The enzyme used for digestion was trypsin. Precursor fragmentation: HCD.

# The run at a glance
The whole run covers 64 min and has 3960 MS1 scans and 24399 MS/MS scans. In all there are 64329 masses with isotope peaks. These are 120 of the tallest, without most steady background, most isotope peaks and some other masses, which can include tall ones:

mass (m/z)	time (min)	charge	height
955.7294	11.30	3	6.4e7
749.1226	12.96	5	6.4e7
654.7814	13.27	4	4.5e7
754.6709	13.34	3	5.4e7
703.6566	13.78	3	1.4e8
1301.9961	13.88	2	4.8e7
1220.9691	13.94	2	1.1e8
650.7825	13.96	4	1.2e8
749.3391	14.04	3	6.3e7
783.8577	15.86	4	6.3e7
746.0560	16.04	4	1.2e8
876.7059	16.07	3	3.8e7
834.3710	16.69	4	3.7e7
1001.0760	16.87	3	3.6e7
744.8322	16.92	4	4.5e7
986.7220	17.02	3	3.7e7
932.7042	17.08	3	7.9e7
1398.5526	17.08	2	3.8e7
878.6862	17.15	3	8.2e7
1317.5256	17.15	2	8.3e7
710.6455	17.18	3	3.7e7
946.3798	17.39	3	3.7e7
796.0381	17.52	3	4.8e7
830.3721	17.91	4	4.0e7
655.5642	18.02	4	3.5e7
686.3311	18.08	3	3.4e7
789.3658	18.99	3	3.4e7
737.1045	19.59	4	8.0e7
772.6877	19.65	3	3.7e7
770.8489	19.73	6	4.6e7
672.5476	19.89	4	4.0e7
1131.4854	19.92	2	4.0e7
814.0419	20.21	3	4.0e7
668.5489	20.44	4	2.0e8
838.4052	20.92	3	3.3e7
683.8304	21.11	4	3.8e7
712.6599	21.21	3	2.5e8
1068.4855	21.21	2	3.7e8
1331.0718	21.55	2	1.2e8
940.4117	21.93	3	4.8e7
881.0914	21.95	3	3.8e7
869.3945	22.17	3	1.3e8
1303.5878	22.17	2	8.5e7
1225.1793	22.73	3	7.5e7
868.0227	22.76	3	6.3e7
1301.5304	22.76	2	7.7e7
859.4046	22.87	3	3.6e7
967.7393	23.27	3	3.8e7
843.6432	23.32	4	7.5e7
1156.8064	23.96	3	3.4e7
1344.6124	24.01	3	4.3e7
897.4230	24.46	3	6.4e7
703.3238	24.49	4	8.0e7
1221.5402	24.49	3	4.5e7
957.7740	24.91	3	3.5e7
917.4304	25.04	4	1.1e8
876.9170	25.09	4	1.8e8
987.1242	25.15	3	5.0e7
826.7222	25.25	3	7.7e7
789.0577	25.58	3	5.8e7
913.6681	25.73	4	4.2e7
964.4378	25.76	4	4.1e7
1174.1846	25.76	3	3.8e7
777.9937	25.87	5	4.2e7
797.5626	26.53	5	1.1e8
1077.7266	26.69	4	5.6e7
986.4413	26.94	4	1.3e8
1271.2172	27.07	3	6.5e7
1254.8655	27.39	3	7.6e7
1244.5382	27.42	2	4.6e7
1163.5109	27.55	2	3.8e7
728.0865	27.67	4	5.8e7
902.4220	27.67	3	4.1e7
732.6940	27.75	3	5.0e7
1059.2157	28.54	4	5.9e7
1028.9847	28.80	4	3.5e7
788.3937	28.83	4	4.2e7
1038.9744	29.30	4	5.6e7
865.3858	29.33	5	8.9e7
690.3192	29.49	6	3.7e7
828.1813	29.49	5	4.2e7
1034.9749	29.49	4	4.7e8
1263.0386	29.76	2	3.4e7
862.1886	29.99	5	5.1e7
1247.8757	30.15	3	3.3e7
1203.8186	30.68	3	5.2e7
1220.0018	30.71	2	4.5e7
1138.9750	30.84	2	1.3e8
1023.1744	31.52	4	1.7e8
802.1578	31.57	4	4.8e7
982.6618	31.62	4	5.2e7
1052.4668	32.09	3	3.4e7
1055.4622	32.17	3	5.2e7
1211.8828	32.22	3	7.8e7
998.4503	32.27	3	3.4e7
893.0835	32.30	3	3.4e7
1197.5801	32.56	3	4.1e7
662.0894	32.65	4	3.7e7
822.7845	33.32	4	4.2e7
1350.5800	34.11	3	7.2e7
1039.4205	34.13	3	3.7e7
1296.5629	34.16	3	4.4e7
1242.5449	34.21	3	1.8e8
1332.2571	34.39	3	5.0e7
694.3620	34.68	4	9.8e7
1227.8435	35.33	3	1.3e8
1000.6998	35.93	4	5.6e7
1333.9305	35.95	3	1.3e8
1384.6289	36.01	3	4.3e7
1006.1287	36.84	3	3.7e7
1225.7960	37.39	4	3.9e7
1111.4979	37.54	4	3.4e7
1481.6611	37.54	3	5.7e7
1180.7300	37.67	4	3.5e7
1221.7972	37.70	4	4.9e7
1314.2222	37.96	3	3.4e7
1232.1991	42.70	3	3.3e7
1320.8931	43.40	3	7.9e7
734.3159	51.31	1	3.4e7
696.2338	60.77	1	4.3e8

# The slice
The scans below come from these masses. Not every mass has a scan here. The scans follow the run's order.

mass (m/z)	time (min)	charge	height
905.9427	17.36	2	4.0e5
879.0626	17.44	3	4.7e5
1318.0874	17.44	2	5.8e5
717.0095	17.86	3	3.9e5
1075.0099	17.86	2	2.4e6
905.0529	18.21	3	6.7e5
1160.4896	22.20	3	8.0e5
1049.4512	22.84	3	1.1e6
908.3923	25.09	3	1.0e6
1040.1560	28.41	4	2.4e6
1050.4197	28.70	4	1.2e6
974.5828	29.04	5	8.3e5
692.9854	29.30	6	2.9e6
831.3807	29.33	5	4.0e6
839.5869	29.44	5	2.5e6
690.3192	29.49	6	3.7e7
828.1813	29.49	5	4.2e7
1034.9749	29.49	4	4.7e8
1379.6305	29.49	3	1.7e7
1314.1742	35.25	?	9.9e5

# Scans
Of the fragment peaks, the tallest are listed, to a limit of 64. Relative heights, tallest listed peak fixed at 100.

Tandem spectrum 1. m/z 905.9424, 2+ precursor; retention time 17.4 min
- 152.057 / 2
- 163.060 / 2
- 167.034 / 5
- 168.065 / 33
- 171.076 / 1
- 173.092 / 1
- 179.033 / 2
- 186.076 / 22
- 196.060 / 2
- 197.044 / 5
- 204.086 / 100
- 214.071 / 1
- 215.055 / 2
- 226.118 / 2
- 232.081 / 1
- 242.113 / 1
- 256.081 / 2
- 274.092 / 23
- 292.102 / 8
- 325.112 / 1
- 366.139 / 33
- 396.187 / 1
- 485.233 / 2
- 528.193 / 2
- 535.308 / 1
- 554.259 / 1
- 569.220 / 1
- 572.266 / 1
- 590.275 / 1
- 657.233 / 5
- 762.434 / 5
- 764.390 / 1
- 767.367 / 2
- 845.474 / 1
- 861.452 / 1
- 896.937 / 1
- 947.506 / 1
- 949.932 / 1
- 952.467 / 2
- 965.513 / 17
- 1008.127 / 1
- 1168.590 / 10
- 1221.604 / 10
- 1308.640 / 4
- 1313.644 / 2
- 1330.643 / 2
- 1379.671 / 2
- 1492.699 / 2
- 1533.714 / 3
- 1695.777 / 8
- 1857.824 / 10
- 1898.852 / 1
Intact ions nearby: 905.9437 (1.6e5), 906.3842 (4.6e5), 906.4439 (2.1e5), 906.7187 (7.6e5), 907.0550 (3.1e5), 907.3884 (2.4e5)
Plausible peptides: {"ATASTASPATTSTAQSTTR": "90%"}
Assignments: y7 (764.39); y9 (952.47); y12 (1221.60); y13 (1308.64); y14 (1379.67); b2 (173.09); b7 (590.28); b3-H2O (226.12); b6-H2O (485.23); b7-H2O (572.27); precursor-H2O++ (896.94)

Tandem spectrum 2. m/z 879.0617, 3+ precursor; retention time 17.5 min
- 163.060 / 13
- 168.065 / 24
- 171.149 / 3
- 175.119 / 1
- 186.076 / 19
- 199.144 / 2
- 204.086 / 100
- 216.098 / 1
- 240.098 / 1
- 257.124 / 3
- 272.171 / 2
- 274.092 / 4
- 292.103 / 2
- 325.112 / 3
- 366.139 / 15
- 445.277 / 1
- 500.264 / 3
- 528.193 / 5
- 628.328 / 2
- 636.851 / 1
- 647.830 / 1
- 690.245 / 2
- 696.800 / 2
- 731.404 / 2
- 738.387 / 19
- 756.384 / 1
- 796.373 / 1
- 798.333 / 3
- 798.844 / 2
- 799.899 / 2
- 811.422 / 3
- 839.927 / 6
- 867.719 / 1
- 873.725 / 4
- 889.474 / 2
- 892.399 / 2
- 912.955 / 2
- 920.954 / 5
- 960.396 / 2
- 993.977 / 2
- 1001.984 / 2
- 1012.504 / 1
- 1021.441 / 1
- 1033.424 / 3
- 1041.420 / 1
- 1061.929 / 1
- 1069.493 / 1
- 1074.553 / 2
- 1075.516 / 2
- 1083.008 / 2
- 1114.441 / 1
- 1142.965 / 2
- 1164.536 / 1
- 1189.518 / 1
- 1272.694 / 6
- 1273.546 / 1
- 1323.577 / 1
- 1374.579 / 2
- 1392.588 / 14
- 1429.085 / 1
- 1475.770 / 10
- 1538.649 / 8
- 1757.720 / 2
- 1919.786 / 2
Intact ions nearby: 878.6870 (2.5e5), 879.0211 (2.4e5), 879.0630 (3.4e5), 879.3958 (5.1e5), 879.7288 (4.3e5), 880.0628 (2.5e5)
Plausible peptides: {"VVANGTGTQGQLK plus an N-glycan near 1362 Da; its composition is open": "90%"}
Assignments: y4 (445.28); y7 (731.40); y9 (889.47); y11 (1074.55); b2 (199.14); a2 (171.15); ox HexNAc-2H2O (168.07); ox HexNAc-H2O (186.08); ox HexNAc (204.09); ox HexHexNAc (366.14); ox Hex2HexNAc (528.19); Y0++ (636.85); Y1++ (738.39); Y1+Fuc++ (811.42); Y2++ (839.93); Y2+Fuc++ (912.96); Y3++ (920.95); Y4++ (1001.98); Y5++ (1083.01); Y0 (1272.69); Y1 (1475.77); internal GTG (216.10)

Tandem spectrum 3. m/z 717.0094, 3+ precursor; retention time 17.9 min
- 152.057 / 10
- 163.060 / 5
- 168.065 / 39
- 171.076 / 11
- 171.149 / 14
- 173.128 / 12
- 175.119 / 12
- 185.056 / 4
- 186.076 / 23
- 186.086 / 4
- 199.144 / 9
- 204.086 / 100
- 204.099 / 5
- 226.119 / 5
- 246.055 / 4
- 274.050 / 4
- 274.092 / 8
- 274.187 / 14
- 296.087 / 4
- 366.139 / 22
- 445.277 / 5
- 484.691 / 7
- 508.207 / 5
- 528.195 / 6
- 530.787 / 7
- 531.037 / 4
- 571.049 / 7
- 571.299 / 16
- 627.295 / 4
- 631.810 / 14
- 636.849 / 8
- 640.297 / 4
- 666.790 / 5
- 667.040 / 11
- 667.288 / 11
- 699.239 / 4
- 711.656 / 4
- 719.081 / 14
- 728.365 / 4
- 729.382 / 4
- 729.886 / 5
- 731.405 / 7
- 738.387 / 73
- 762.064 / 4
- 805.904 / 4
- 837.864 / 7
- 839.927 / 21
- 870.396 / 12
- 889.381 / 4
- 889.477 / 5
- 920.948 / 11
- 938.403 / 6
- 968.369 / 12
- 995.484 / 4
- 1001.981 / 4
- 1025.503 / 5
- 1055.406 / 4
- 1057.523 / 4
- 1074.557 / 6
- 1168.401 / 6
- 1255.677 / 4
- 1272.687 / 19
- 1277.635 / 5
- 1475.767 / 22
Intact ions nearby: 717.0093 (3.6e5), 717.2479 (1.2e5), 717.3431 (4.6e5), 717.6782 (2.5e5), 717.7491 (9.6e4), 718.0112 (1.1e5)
Plausible peptides: {"VVANGTGTQGQLK plus an N-glycan near 876 Da; its composition is open": "90%"}
Assignments: y4 (445.28); y7 (731.41); y9 (889.48); y11 (1074.56); b2 (199.14); y11-NH3 (1057.52); b11-H2O (995.48); a2 (171.15); ox HexNAc-2H2O (168.07); ox HexNAc-H2O (186.08); ox HexNAc (204.09); ox HexHexNAc (366.14); ox Hex2HexNAc (528.20); Y0++ (636.85); Y1++ (738.39); Y2++ (839.93); Y3++ (920.95); Y4++ (1001.98); Y0 (1272.69); Y1 (1475.77); internal AN (186.09)

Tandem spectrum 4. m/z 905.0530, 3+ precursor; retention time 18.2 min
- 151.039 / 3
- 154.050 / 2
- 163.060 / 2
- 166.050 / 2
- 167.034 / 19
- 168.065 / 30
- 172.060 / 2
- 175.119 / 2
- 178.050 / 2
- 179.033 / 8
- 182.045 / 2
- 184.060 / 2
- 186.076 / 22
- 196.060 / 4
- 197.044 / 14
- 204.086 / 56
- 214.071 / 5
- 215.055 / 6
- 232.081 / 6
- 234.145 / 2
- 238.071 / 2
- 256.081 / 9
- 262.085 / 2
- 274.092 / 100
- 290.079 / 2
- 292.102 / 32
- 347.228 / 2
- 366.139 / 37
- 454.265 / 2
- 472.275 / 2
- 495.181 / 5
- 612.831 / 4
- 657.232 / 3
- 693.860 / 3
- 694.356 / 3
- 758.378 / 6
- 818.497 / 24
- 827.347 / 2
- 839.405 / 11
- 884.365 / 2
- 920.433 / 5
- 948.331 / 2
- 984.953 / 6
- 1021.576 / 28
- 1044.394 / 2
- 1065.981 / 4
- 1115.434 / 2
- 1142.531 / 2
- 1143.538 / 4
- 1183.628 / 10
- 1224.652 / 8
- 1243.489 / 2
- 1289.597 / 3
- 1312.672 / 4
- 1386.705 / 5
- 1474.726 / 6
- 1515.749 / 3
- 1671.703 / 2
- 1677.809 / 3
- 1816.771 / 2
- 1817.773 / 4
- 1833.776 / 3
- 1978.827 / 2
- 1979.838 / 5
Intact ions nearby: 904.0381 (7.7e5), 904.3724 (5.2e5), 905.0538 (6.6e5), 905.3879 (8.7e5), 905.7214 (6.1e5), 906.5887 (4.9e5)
Plausible peptides: not identified

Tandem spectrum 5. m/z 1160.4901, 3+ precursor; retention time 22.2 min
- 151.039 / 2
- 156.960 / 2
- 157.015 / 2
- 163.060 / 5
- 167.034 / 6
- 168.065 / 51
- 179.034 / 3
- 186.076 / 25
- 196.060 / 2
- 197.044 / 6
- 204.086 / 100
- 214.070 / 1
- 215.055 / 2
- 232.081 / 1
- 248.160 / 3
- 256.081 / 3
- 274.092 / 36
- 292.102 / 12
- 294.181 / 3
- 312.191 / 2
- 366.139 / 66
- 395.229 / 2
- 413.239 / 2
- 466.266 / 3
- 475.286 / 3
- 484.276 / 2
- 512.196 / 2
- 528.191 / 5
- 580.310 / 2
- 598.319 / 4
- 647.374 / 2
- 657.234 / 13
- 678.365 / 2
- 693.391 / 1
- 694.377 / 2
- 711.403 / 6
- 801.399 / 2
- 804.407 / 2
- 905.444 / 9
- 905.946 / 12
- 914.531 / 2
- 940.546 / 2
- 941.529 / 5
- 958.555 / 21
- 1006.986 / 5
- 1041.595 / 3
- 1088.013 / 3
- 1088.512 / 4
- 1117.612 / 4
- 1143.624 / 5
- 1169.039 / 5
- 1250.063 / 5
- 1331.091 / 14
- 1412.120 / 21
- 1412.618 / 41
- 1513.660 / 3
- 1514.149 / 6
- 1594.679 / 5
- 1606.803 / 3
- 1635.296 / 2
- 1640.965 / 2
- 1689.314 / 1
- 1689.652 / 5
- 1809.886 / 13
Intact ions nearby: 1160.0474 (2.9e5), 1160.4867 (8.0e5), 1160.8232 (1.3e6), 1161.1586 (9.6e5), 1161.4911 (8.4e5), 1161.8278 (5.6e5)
Plausible peptides: no reliable match

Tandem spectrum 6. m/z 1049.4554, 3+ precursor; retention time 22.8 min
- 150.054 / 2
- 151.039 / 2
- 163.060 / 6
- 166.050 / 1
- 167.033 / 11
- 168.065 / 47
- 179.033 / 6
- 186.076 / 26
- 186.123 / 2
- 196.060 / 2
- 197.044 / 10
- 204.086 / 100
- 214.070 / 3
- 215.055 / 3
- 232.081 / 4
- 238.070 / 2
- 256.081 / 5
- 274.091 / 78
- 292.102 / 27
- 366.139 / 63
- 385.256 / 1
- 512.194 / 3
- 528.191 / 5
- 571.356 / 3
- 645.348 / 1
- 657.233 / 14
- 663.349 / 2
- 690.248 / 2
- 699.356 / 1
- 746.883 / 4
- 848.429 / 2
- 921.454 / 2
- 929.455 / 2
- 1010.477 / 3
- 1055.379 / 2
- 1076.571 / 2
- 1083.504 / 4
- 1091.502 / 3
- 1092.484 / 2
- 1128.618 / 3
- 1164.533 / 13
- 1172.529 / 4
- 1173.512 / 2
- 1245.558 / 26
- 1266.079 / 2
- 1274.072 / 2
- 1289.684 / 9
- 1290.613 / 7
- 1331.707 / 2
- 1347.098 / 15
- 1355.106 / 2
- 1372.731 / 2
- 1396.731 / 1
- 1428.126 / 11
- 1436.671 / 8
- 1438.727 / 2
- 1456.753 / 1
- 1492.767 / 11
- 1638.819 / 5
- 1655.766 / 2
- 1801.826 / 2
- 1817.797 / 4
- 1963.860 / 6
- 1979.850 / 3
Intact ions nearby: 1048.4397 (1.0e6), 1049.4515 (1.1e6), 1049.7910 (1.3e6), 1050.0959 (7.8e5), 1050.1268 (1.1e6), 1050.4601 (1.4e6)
Plausible peptides: {"N[Glycan:HexNAc3Hex5Fuc1NeuAc1]VTAQIC[Carbamidomethyl]IDKK": "90%"}
Assignments: y5 (663.35); y9 (1076.57); y5-H2O (645.35); a2 (186.12); ox HexNAc-2H2O (168.07); ox HexNAc-H2O (186.08); ox HexNAc (204.09); ox NeuAc-H2O (274.09); ox NeuAc (292.10); ox HexHexNAc (366.14); ox HexHexNAcFuc (512.19); ox Hex2HexNAc (528.19); ox HexHexNAcNeuAc (657.23); Y1++ (746.88); Y2++ (848.43); Y2+Fuc++ (921.45); Y3++ (929.46); Y4++ (1010.48); Y5++ (1091.50); Y0 (1289.68); Y1 (1492.77); Y1+Fuc (1638.82)

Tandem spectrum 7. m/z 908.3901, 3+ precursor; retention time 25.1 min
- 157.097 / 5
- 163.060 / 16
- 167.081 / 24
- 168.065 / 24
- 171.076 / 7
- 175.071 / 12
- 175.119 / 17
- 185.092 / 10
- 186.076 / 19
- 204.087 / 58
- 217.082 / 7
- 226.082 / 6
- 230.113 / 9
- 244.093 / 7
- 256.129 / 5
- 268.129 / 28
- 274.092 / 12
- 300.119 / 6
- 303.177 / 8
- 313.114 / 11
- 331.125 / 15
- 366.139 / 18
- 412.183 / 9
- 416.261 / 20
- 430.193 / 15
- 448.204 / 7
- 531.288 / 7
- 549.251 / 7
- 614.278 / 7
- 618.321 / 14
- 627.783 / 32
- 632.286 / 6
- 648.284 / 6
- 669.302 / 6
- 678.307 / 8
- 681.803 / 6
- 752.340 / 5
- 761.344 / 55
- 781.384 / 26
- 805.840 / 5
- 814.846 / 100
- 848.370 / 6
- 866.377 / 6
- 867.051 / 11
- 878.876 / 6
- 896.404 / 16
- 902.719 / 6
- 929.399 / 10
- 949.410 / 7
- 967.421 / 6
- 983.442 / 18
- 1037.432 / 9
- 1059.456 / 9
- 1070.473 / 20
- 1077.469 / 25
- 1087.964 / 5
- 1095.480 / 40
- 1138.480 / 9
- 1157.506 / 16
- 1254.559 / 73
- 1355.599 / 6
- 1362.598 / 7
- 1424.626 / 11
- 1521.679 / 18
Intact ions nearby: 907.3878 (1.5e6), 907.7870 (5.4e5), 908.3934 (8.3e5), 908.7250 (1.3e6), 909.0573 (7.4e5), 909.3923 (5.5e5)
Plausible peptides: {"SSSSVTTSETQP[Oxidation]C[Carbamidomethyl]TPSSSDYSDLQR": "90%"}
Assignments: y1 (175.12); y2 (303.18); y3 (416.26); y4 (531.29); y5 (618.32); y6 (781.38); y7 (896.40); y8 (983.44); y9 (1070.47); y10 (1157.51); y11 (1254.56); y11++ (627.78); y12 (1355.60); y12++ (678.31); y14++ (814.85); y15++ (878.88); y16++ (929.40); y18++ (1037.43); y19++ (1087.96); y20++ (1138.48); b2 (175.07); b5 (448.20); b6 (549.25); b9 (866.38); b10 (967.42); b11 (1095.48); y12-H2O++ (669.30); y14-H2O++ (805.84); b3-H2O (244.09); b4-H2O (331.13); b5-H2O (430.19); b7-H2O (632.29); b9-H2O (848.37); b10-H2O (949.41); b11-H2O (1077.47); precursor-NH3+++ (902.72); internal PS-CO (157.10); internal PS-H2O (167.08); internal PS (185.09); internal SE (217.08); internal TQ (230.11)

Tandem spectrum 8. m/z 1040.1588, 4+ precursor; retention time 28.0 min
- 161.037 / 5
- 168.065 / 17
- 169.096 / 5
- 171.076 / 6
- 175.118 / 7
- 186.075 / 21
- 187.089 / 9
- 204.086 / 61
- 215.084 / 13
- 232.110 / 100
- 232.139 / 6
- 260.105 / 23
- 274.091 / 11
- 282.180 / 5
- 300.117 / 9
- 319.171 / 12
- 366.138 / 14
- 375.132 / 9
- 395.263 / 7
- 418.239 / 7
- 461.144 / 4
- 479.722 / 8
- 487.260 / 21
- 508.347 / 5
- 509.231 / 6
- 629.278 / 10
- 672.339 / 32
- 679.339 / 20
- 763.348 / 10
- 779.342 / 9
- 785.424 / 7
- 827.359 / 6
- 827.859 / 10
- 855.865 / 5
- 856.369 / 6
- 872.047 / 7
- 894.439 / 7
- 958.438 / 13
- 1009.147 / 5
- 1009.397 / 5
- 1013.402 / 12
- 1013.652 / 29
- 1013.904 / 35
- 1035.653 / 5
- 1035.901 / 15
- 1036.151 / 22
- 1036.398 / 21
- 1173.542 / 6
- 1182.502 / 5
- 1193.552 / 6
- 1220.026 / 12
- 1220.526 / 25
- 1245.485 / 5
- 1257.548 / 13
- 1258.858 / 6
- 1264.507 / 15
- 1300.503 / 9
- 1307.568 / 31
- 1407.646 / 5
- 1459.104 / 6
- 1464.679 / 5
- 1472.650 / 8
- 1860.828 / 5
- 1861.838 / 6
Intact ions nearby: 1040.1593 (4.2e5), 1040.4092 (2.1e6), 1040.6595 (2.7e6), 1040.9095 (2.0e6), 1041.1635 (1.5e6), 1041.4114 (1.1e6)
Plausible peptides: no confident match

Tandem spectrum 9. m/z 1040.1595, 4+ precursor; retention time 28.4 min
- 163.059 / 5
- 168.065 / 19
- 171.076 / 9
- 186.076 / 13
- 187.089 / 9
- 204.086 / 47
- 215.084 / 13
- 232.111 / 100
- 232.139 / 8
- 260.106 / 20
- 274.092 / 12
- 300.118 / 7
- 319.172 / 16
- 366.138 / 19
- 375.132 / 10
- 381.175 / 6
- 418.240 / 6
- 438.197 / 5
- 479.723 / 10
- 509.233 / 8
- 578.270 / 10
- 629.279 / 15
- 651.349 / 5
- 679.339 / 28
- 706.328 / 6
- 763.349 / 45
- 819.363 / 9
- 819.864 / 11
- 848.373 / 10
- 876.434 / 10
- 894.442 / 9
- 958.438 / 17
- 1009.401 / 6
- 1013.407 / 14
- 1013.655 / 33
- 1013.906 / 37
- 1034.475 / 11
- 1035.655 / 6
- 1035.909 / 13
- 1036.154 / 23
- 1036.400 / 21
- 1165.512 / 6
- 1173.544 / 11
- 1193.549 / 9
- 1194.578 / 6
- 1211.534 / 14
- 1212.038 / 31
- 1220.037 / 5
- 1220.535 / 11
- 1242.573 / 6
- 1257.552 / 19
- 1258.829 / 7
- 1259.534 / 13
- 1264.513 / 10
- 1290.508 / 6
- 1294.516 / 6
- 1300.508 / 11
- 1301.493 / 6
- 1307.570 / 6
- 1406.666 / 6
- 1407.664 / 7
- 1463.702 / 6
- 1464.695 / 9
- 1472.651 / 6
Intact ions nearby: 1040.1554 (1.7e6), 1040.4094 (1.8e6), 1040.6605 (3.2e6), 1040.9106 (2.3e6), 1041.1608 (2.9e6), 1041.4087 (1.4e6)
Plausible peptides: {"C[Carbamidomethyl]VDGQC[Carbamidomethyl]IC[Carbamidomethyl]HEGFTGLDC[Carbamidomethyl]GQHSC[Carbamidomethyl]P[Oxidation]SDC[Carbamidomethyl]NNLGQC[Carbamidomethyl]VSGR": "30%", "another sequence or form": "70%"}
Assignments: y2 (232.14); y3 (319.17); y4 (418.24); y5 (578.27); y6 (706.33); y7 (763.35); y8 (876.43); b2 (260.11); b3 (375.13); a2 (232.11); precursor-H2O++++ (1035.66); precursor-NH3++++ (1035.91); precursor-NH3++++ 13C (1036.15); precursor-NH3++++ 13C2 (1036.40)

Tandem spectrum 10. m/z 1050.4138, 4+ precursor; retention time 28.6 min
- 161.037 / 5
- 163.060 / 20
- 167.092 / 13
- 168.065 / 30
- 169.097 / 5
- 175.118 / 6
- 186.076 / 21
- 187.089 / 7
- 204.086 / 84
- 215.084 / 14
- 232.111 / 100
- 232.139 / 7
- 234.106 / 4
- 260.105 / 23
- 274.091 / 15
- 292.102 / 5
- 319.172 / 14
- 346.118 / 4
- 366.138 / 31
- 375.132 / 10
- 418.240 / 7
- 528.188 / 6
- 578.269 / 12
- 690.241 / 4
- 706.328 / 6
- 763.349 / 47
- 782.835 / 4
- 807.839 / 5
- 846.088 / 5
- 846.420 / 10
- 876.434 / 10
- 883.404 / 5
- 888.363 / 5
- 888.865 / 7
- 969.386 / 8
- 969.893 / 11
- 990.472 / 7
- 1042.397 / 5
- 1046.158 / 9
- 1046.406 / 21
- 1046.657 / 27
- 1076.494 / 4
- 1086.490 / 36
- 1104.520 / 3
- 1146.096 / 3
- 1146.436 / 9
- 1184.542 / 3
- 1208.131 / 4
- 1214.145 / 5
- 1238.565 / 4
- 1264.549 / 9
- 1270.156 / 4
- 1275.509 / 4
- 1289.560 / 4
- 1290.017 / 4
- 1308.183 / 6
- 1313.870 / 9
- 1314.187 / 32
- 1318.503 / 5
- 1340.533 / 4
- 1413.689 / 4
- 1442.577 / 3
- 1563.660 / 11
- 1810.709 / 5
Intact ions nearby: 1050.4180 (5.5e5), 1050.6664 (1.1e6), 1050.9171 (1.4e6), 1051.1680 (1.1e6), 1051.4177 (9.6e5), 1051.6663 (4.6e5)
Plausible peptides: {"C[Carbamidomethyl]VDGQC[Carbamidomethyl]IC[Carbamidomethyl]H[Carbamidomethyl]EGFTGLDC[Carbamidomethyl]GQHSC[Carbamidomethyl]PSDC[Carbamidomethyl]NNLGQC[Carbamidomethyl]VSGR": "15%", "C[Carbamidomethyl]VDGQC[Carbamidomethyl]IC[Carbamidomethyl]HEGFTGLDC[Carbamidomethyl]GQH[Carbamidomethyl]SC[Carbamidomethyl]PSDC[Carbamidomethyl]NNLGQC[Carbamidomethyl]VSGR": "15%", "C[Carbamidomethyl]VDGQC[Carbamidomethyl]IC[Carbamidomethyl]HE[Carbamidomethyl]GFTGLDC[Carbamidomethyl]GQHSC[Carbamidomethyl]PSDC[Carbamidomethyl]NNLGQC[Carbamidomethyl]VSGR": "5%", "another sequence or form": "65%"}
Assignments, taking the likeliest candidate: y1 (175.12); y2 (232.14); y3 (319.17); y4 (418.24); y5 (578.27); y6 (706.33); y7 (763.35); y8 (876.43); y9 (990.47); y10 (1104.52); y11 (1264.55); y14 (1563.66); y16 (1810.71); y33+++ (1275.51); b2 (260.11); b3 (375.13); b22++ (1318.50); b29+++ (1146.10); a2 (232.11); precursor-NH3++++ (1046.16); internal GQC[Carbamidomethyl] (346.12); precursor-NH3++++ 13C (1046.41); precursor-NH3++++ 13C2 (1046.66); b29+++ 13C (1146.44)

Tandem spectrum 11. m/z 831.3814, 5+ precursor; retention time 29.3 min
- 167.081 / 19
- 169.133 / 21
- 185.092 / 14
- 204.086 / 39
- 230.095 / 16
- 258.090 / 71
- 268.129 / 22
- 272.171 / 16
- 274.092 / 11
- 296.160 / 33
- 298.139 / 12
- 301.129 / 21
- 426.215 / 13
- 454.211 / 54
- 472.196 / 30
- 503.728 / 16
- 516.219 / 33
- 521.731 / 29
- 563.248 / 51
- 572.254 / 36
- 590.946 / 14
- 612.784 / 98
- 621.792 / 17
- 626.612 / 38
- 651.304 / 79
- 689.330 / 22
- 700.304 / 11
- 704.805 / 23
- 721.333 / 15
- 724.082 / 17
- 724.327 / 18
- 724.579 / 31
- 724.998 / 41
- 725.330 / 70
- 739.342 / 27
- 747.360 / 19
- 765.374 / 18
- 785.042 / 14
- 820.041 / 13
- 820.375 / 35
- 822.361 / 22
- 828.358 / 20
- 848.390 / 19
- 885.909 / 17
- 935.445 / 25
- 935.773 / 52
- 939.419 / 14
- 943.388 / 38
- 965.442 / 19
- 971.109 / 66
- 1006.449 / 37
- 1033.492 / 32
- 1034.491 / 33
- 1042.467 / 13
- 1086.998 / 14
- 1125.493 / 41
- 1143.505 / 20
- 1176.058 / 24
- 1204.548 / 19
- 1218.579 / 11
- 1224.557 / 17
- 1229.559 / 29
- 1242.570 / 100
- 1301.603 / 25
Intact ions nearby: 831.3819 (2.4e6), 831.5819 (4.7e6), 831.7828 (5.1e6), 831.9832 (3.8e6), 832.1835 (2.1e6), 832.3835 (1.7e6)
Plausible peptides: {"HYTNPSQDVTVPC[Carbamidomethyl]PVPSTPPTPSPSTPPTPSP[Oxidation]SC[Carbamidomethyl]C[Carbamidomethyl]HPR": "10%", "HYTNPSQDVTVPC[Carbamidomethyl]PVPSTPPTPSPSTP[Oxidation]PTPSPSC[Carbamidomethyl]C[Carbamidomethyl]HPR": "10%", "HYTNPSQDVTVPC[Carbamidomethyl]PVPSTPPTPSPSTPP[Oxidation]TPSPSC[Carbamidomethyl]C[Carbamidomethyl]HPR": "10%", "HYTNPSQDVTVPC[Carbamidomethyl]PVPSTPPTPSPSTPPTP[Oxidation]SPSC[Carbamidomethyl]C[Carbamidomethyl]HPR": "10%", "another sequence or form": "60%"}
Assignments, taking the likeliest candidate: y2 (272.17); y12++ (704.81); y17++ (939.42); y17+++ (626.61); y20++ (1087.00); y20+++ (725.00); y23++ (1229.56); y23+++ (820.04); y27+++ (971.11); b2 (301.13); b4 (516.22); b6 (700.30); b7 (828.36); b8 (943.39); b8++ (472.20); b9 (1042.47); b9++ (521.73); b10 (1143.51); b10++ (572.25); b11 (1242.57); b11++ (621.79); b15++ (848.39); b10-H2O (1125.49); b10-H2O++ (563.25); b11-H2O (1224.56); b11-H2O++ (612.78); internal PS-H2O (167.08); internal PS (185.09); internal PC[Carbamidomethyl]-CO (230.10); internal PC[Carbamidomethyl] (258.09); internal TPP (296.16); internal PSP[Oxidation] (298.14); internal VPC[Carbamidomethyl]P (454.21); y20+++ 13C (725.33); y23+++ 13C (820.38)

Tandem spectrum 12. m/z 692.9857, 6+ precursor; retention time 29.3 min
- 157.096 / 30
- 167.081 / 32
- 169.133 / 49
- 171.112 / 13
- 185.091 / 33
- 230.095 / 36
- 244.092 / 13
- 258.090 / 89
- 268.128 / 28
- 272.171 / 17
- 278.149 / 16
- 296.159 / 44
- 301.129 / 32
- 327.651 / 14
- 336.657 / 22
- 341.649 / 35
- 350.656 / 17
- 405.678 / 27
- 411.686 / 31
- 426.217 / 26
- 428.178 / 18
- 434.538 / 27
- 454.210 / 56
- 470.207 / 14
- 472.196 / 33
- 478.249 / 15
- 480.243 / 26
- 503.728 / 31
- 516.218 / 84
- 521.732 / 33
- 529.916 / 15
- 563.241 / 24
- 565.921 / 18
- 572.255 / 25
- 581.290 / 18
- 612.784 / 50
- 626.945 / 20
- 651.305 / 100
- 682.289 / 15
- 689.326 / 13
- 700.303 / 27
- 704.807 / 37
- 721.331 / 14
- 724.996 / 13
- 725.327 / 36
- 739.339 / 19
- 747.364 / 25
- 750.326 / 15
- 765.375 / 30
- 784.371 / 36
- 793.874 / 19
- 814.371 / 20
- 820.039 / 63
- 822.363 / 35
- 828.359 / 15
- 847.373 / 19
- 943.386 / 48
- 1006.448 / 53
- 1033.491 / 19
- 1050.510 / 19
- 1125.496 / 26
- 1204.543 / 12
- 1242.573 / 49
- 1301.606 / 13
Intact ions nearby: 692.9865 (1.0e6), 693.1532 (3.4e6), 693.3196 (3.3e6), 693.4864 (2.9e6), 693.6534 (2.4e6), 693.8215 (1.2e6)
Plausible peptides: {"HYTNPSQDVTVPC[Carbamidomethyl]PVPSTPPTPSPSTPPTPSP[Oxidation]SC[Carbamidomethyl]C[Carbamidomethyl]HPR": "10%", "HYTNPSQDVTVPC[Carbamidomethyl]PVPSTPPTPSPSTP[Oxidation]PTPSPSC[Carbamidomethyl]C[Carbamidomethyl]HPR": "10%", "HYTNPSQDVTVPC[Carbamidomethyl]PVPSTPPTPSPSTPP[Oxidation]TPSPSC[Carbamidomethyl]C[Carbamidomethyl]HPR": "10%", "HYTNPSQDVTVPC[Carbamidomethyl]PVPSTPPTPSPSTPPTP[Oxidation]SPSC[Carbamidomethyl]C[Carbamidomethyl]HPR": "10%", "another sequence or form": "60%"}
Assignments, taking the likeliest candidate: y2 (272.17); y12++ (704.81); y12+++ (470.21); y15++ (847.37); y20+++ (725.00); y23+++ (820.04); b2 (301.13); b4 (516.22); b6 (700.30); b6++ (350.66); b7 (828.36); b8 (943.39); b8++ (472.20); b9++ (521.73); b10++ (572.26); b11 (1242.57); b13++ (750.33); b6-H2O (682.29); b6-H2O++ (341.65); b7-H2O++ (405.68); b10-H2O (1125.50); b11-H2O++ (612.78); internal TPP-H2O (278.15); internal TPP (296.16); internal PSQD (428.18); internal VPC[Carbamidomethyl]P (454.21); internal PSTPP (480.24); internal PSTPPT (581.29)

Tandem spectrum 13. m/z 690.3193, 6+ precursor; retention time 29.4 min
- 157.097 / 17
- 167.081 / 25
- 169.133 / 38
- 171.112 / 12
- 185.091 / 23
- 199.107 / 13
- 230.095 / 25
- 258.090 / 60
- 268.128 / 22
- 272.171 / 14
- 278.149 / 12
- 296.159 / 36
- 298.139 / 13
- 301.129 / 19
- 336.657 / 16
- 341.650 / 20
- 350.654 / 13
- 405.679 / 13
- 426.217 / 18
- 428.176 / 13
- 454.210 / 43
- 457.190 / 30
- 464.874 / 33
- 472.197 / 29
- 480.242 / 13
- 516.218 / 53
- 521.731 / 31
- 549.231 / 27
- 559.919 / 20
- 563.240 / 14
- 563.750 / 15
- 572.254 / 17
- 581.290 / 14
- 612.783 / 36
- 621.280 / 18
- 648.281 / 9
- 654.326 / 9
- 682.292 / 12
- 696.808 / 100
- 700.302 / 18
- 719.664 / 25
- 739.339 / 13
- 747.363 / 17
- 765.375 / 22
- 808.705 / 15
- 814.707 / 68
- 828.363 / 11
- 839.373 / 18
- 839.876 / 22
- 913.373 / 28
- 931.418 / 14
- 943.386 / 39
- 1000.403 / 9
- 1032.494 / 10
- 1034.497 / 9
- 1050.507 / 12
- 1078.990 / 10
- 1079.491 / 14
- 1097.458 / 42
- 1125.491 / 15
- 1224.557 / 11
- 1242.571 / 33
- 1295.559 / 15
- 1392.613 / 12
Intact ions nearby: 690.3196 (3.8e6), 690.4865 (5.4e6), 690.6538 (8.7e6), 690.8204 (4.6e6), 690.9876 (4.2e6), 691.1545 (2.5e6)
Plausible peptides: {"HYTNPSQDVTVPC[Carbamidomethyl]PVPSTPPTPSPSTPPTPSPSC[Carbamidomethyl]C[Carbamidomethyl]HPR": "90%"}
Assignments: y2 (272.17); y7 (913.37); y7++ (457.19); y8 (1000.40); y9 (1097.46); y9++ (549.23); y11 (1295.56); y11++ (648.28); y12 (1392.61); y12++ (696.81); y12+++ (464.87); y15++ (839.37); y15+++ (559.92); y17++ (931.42); y17+++ (621.28); y20++ (1078.99); y20+++ (719.66); y23+++ (814.71); b2 (301.13); b4 (516.22); b6 (700.30); b6++ (350.65); b7 (828.36); b8 (943.39); b8++ (472.20); b9++ (521.73); b10++ (572.25); b11 (1242.57); b6-H2O (682.29); b6-H2O++ (341.65); b7-H2O++ (405.68); b10-H2O (1125.49); b11-H2O (1224.56); b11-H2O++ (612.78); b15-NH3++ (839.88); b20-NH3++ (1079.49); internal PS-CO (157.10); internal PS-H2O (167.08); internal TP-CO (171.11); internal PS (185.09); internal TP (199.11); internal PC[Carbamidomethyl]-CO (230.10); internal PC[Carbamidomethyl] (258.09); internal TPP-H2O (278.15); internal TPP (296.16); internal PSQD (428.18); internal VPC[Carbamidomethyl]P (454.21); internal PSTPP (480.24); internal PSTPPT (581.29)

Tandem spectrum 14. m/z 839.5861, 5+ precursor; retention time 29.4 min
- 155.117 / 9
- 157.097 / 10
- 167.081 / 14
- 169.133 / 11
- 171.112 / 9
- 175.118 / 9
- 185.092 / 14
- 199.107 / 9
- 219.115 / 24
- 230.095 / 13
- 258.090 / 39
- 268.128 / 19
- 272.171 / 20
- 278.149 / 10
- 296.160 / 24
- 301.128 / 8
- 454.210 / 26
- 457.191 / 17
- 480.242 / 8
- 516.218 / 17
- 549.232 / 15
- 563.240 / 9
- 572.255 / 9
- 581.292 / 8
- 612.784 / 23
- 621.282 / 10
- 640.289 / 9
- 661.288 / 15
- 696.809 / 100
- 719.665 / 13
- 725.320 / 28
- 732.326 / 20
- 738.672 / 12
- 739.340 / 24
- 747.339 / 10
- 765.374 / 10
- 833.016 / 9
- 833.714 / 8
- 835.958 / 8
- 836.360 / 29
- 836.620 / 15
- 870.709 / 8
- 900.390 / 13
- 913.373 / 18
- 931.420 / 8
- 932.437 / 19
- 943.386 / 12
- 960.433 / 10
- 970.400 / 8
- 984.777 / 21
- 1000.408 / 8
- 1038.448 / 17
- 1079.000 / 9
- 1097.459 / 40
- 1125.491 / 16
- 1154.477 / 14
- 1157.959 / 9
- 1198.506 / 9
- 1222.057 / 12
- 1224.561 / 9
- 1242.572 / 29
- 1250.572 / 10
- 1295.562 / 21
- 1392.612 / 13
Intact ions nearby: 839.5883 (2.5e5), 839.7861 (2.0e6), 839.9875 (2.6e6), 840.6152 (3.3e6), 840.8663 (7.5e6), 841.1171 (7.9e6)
Plausible peptides: unassigned

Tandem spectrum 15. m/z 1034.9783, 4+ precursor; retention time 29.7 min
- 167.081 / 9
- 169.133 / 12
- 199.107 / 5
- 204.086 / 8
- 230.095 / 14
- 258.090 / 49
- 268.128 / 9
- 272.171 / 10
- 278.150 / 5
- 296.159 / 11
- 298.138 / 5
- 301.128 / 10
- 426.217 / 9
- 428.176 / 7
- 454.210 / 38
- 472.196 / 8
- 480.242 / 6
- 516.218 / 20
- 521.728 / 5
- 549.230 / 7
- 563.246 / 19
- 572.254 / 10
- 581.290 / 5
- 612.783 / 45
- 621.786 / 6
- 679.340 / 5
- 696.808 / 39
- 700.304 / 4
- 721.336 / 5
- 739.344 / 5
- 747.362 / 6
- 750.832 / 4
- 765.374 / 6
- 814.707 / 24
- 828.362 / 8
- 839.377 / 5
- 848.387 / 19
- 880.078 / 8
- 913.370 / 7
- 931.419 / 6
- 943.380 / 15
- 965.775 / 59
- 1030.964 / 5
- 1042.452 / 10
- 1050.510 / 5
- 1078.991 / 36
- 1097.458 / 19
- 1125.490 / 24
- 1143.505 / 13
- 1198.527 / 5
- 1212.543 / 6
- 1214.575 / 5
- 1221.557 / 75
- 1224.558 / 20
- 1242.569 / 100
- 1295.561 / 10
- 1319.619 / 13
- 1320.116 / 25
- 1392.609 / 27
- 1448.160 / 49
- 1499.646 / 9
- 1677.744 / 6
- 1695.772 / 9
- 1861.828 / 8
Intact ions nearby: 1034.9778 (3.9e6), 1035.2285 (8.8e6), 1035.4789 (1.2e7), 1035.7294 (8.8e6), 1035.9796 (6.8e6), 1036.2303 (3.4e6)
The same neutral mass as scan 13, in a different charge state and at about the same time. Shared peaks include scan 13's y9++, y11, y12, y12++, y15++, y17++, y20++ and y23+++.
Plausible peptides: {"HYTNPSQDVTVPC[Carbamidomethyl]PVPSTPPTPSPSTPPTPSPSC[Carbamidomethyl]C[Carbamidomethyl]HPR": "99%"}
Assignments: y2 (272.17); y7 (913.37); y9 (1097.46); y9++ (549.23); y11 (1295.56); y12 (1392.61); y12++ (696.81); y15 (1677.74); y15++ (839.38); y17 (1861.83); y17++ (931.42); y20++ (1078.99); y23++ (1221.56); y23+++ (814.71); y25++ (1319.62); y25+++ (880.08); y27++ (1448.16); y27+++ (965.78); b2 (301.13); b4 (516.22); b6 (700.30); b7 (828.36); b8 (943.38); b8++ (472.20); b9 (1042.45); b9++ (521.73); b10 (1143.51); b10++ (572.25); b11 (1242.57); b11++ (621.79); b13 (1499.65); b15 (1695.77); b15++ (848.39); y23-H2O++ (1212.54); b5-H2O++ (298.14); b10-H2O (1125.49); b10-H2O++ (563.25); b11-H2O (1224.56); b11-H2O++ (612.78); b19-NH3++ (1030.96); a11 (1214.58); internal TP (199.11); internal PC[Carbamidomethyl]-CO (230.10); internal PC[Carbamidomethyl] (258.09); internal TPP-H2O (278.15); internal TPP (296.16); internal PSQD (428.18); internal VPC[Carbamidomethyl]P (454.21); internal PSTPP (480.24); internal PSTPPT (581.29); y25++ 13C (1320.12)

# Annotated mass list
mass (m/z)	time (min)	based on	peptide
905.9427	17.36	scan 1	ATASTASPATTSTAQSTTR
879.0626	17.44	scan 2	VVANGTGTQGQLK carrying about 1362 Da of N-glycan of unsettled composition
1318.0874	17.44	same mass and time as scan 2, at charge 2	VVANGTGTQGQLK carrying about 1362 Da of N-glycan of unsettled composition
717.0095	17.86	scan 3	VVANGTGTQGQLK carrying about 876 Da of N-glycan of unsettled composition
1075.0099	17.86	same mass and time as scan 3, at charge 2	VVANGTGTQGQLK plus an N-glycan near 876 Da; its composition is open
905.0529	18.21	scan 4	unknown
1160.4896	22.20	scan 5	unknown
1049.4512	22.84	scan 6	N[Glycan:HexNAc3Hex5Fuc1NeuAc1]VTAQIC[Carbamidomethyl]IDKK
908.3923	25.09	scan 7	SSSSVTTSETQP[Oxidation]C[Carbamidomethyl]TPSSSDYSDLQR
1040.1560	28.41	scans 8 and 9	C[Carbamidomethyl]VDGQC[Carbamidomethyl]IC[Carbamidomethyl]HEGFTGLDC[Carbamidomethyl]GQHSC[Carbamidomethyl]P[Oxidation]SDC[Carbamidomethyl]NNLGQC[Carbamidomethyl]VSGR (only a guess)
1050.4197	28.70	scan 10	C[Carbamidomethyl]VDGQC[Carbamidomethyl]IC[Carbamidomethyl]H[Carbamidomethyl]EGFTGLDC[Carbamidomethyl]GQHSC[Carbamidomethyl]PSDC[Carbamidomethyl]NNLGQC[Carbamidomethyl]VSGR (only a guess)
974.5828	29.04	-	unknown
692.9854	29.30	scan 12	HYTNPSQDVTVPC[Carbamidomethyl]PVPSTPPTPSPSTPPTPSP[Oxidation]SC[Carbamidomethyl]C[Carbamidomethyl]HPR (only a guess)
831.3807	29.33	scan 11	HYTNPSQDVTVPC[Carbamidomethyl]PVPSTPPTPSPSTPPTPSP[Oxidation]SC[Carbamidomethyl]C[Carbamidomethyl]HPR (only a guess)
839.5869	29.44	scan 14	unknown
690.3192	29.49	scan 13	HYTNPSQDVTVPC[Carbamidomethyl]PVPSTPPTPSPSTPPTPSPSC[Carbamidomethyl]C[Carbamidomethyl]HPR
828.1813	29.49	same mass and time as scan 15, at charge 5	HYTNPSQDVTVPC[Carbamidomethyl]PVPSTPPTPSPSTPPTPSPSC[Carbamidomethyl]C[Carbamidomethyl]HPR
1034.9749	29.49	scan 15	HYTNPSQDVTVPC[Carbamidomethyl]PVPSTPPTPSPSTPPTPSPSC[Carbamidomethyl]C[Carbamidomethyl]HPR
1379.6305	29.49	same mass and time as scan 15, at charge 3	HYTNPSQDVTVPC[Carbamidomethyl]PVPSTPPTPSPSTPPTPSPSC[Carbamidomethyl]C[Carbamidomethyl]HPR
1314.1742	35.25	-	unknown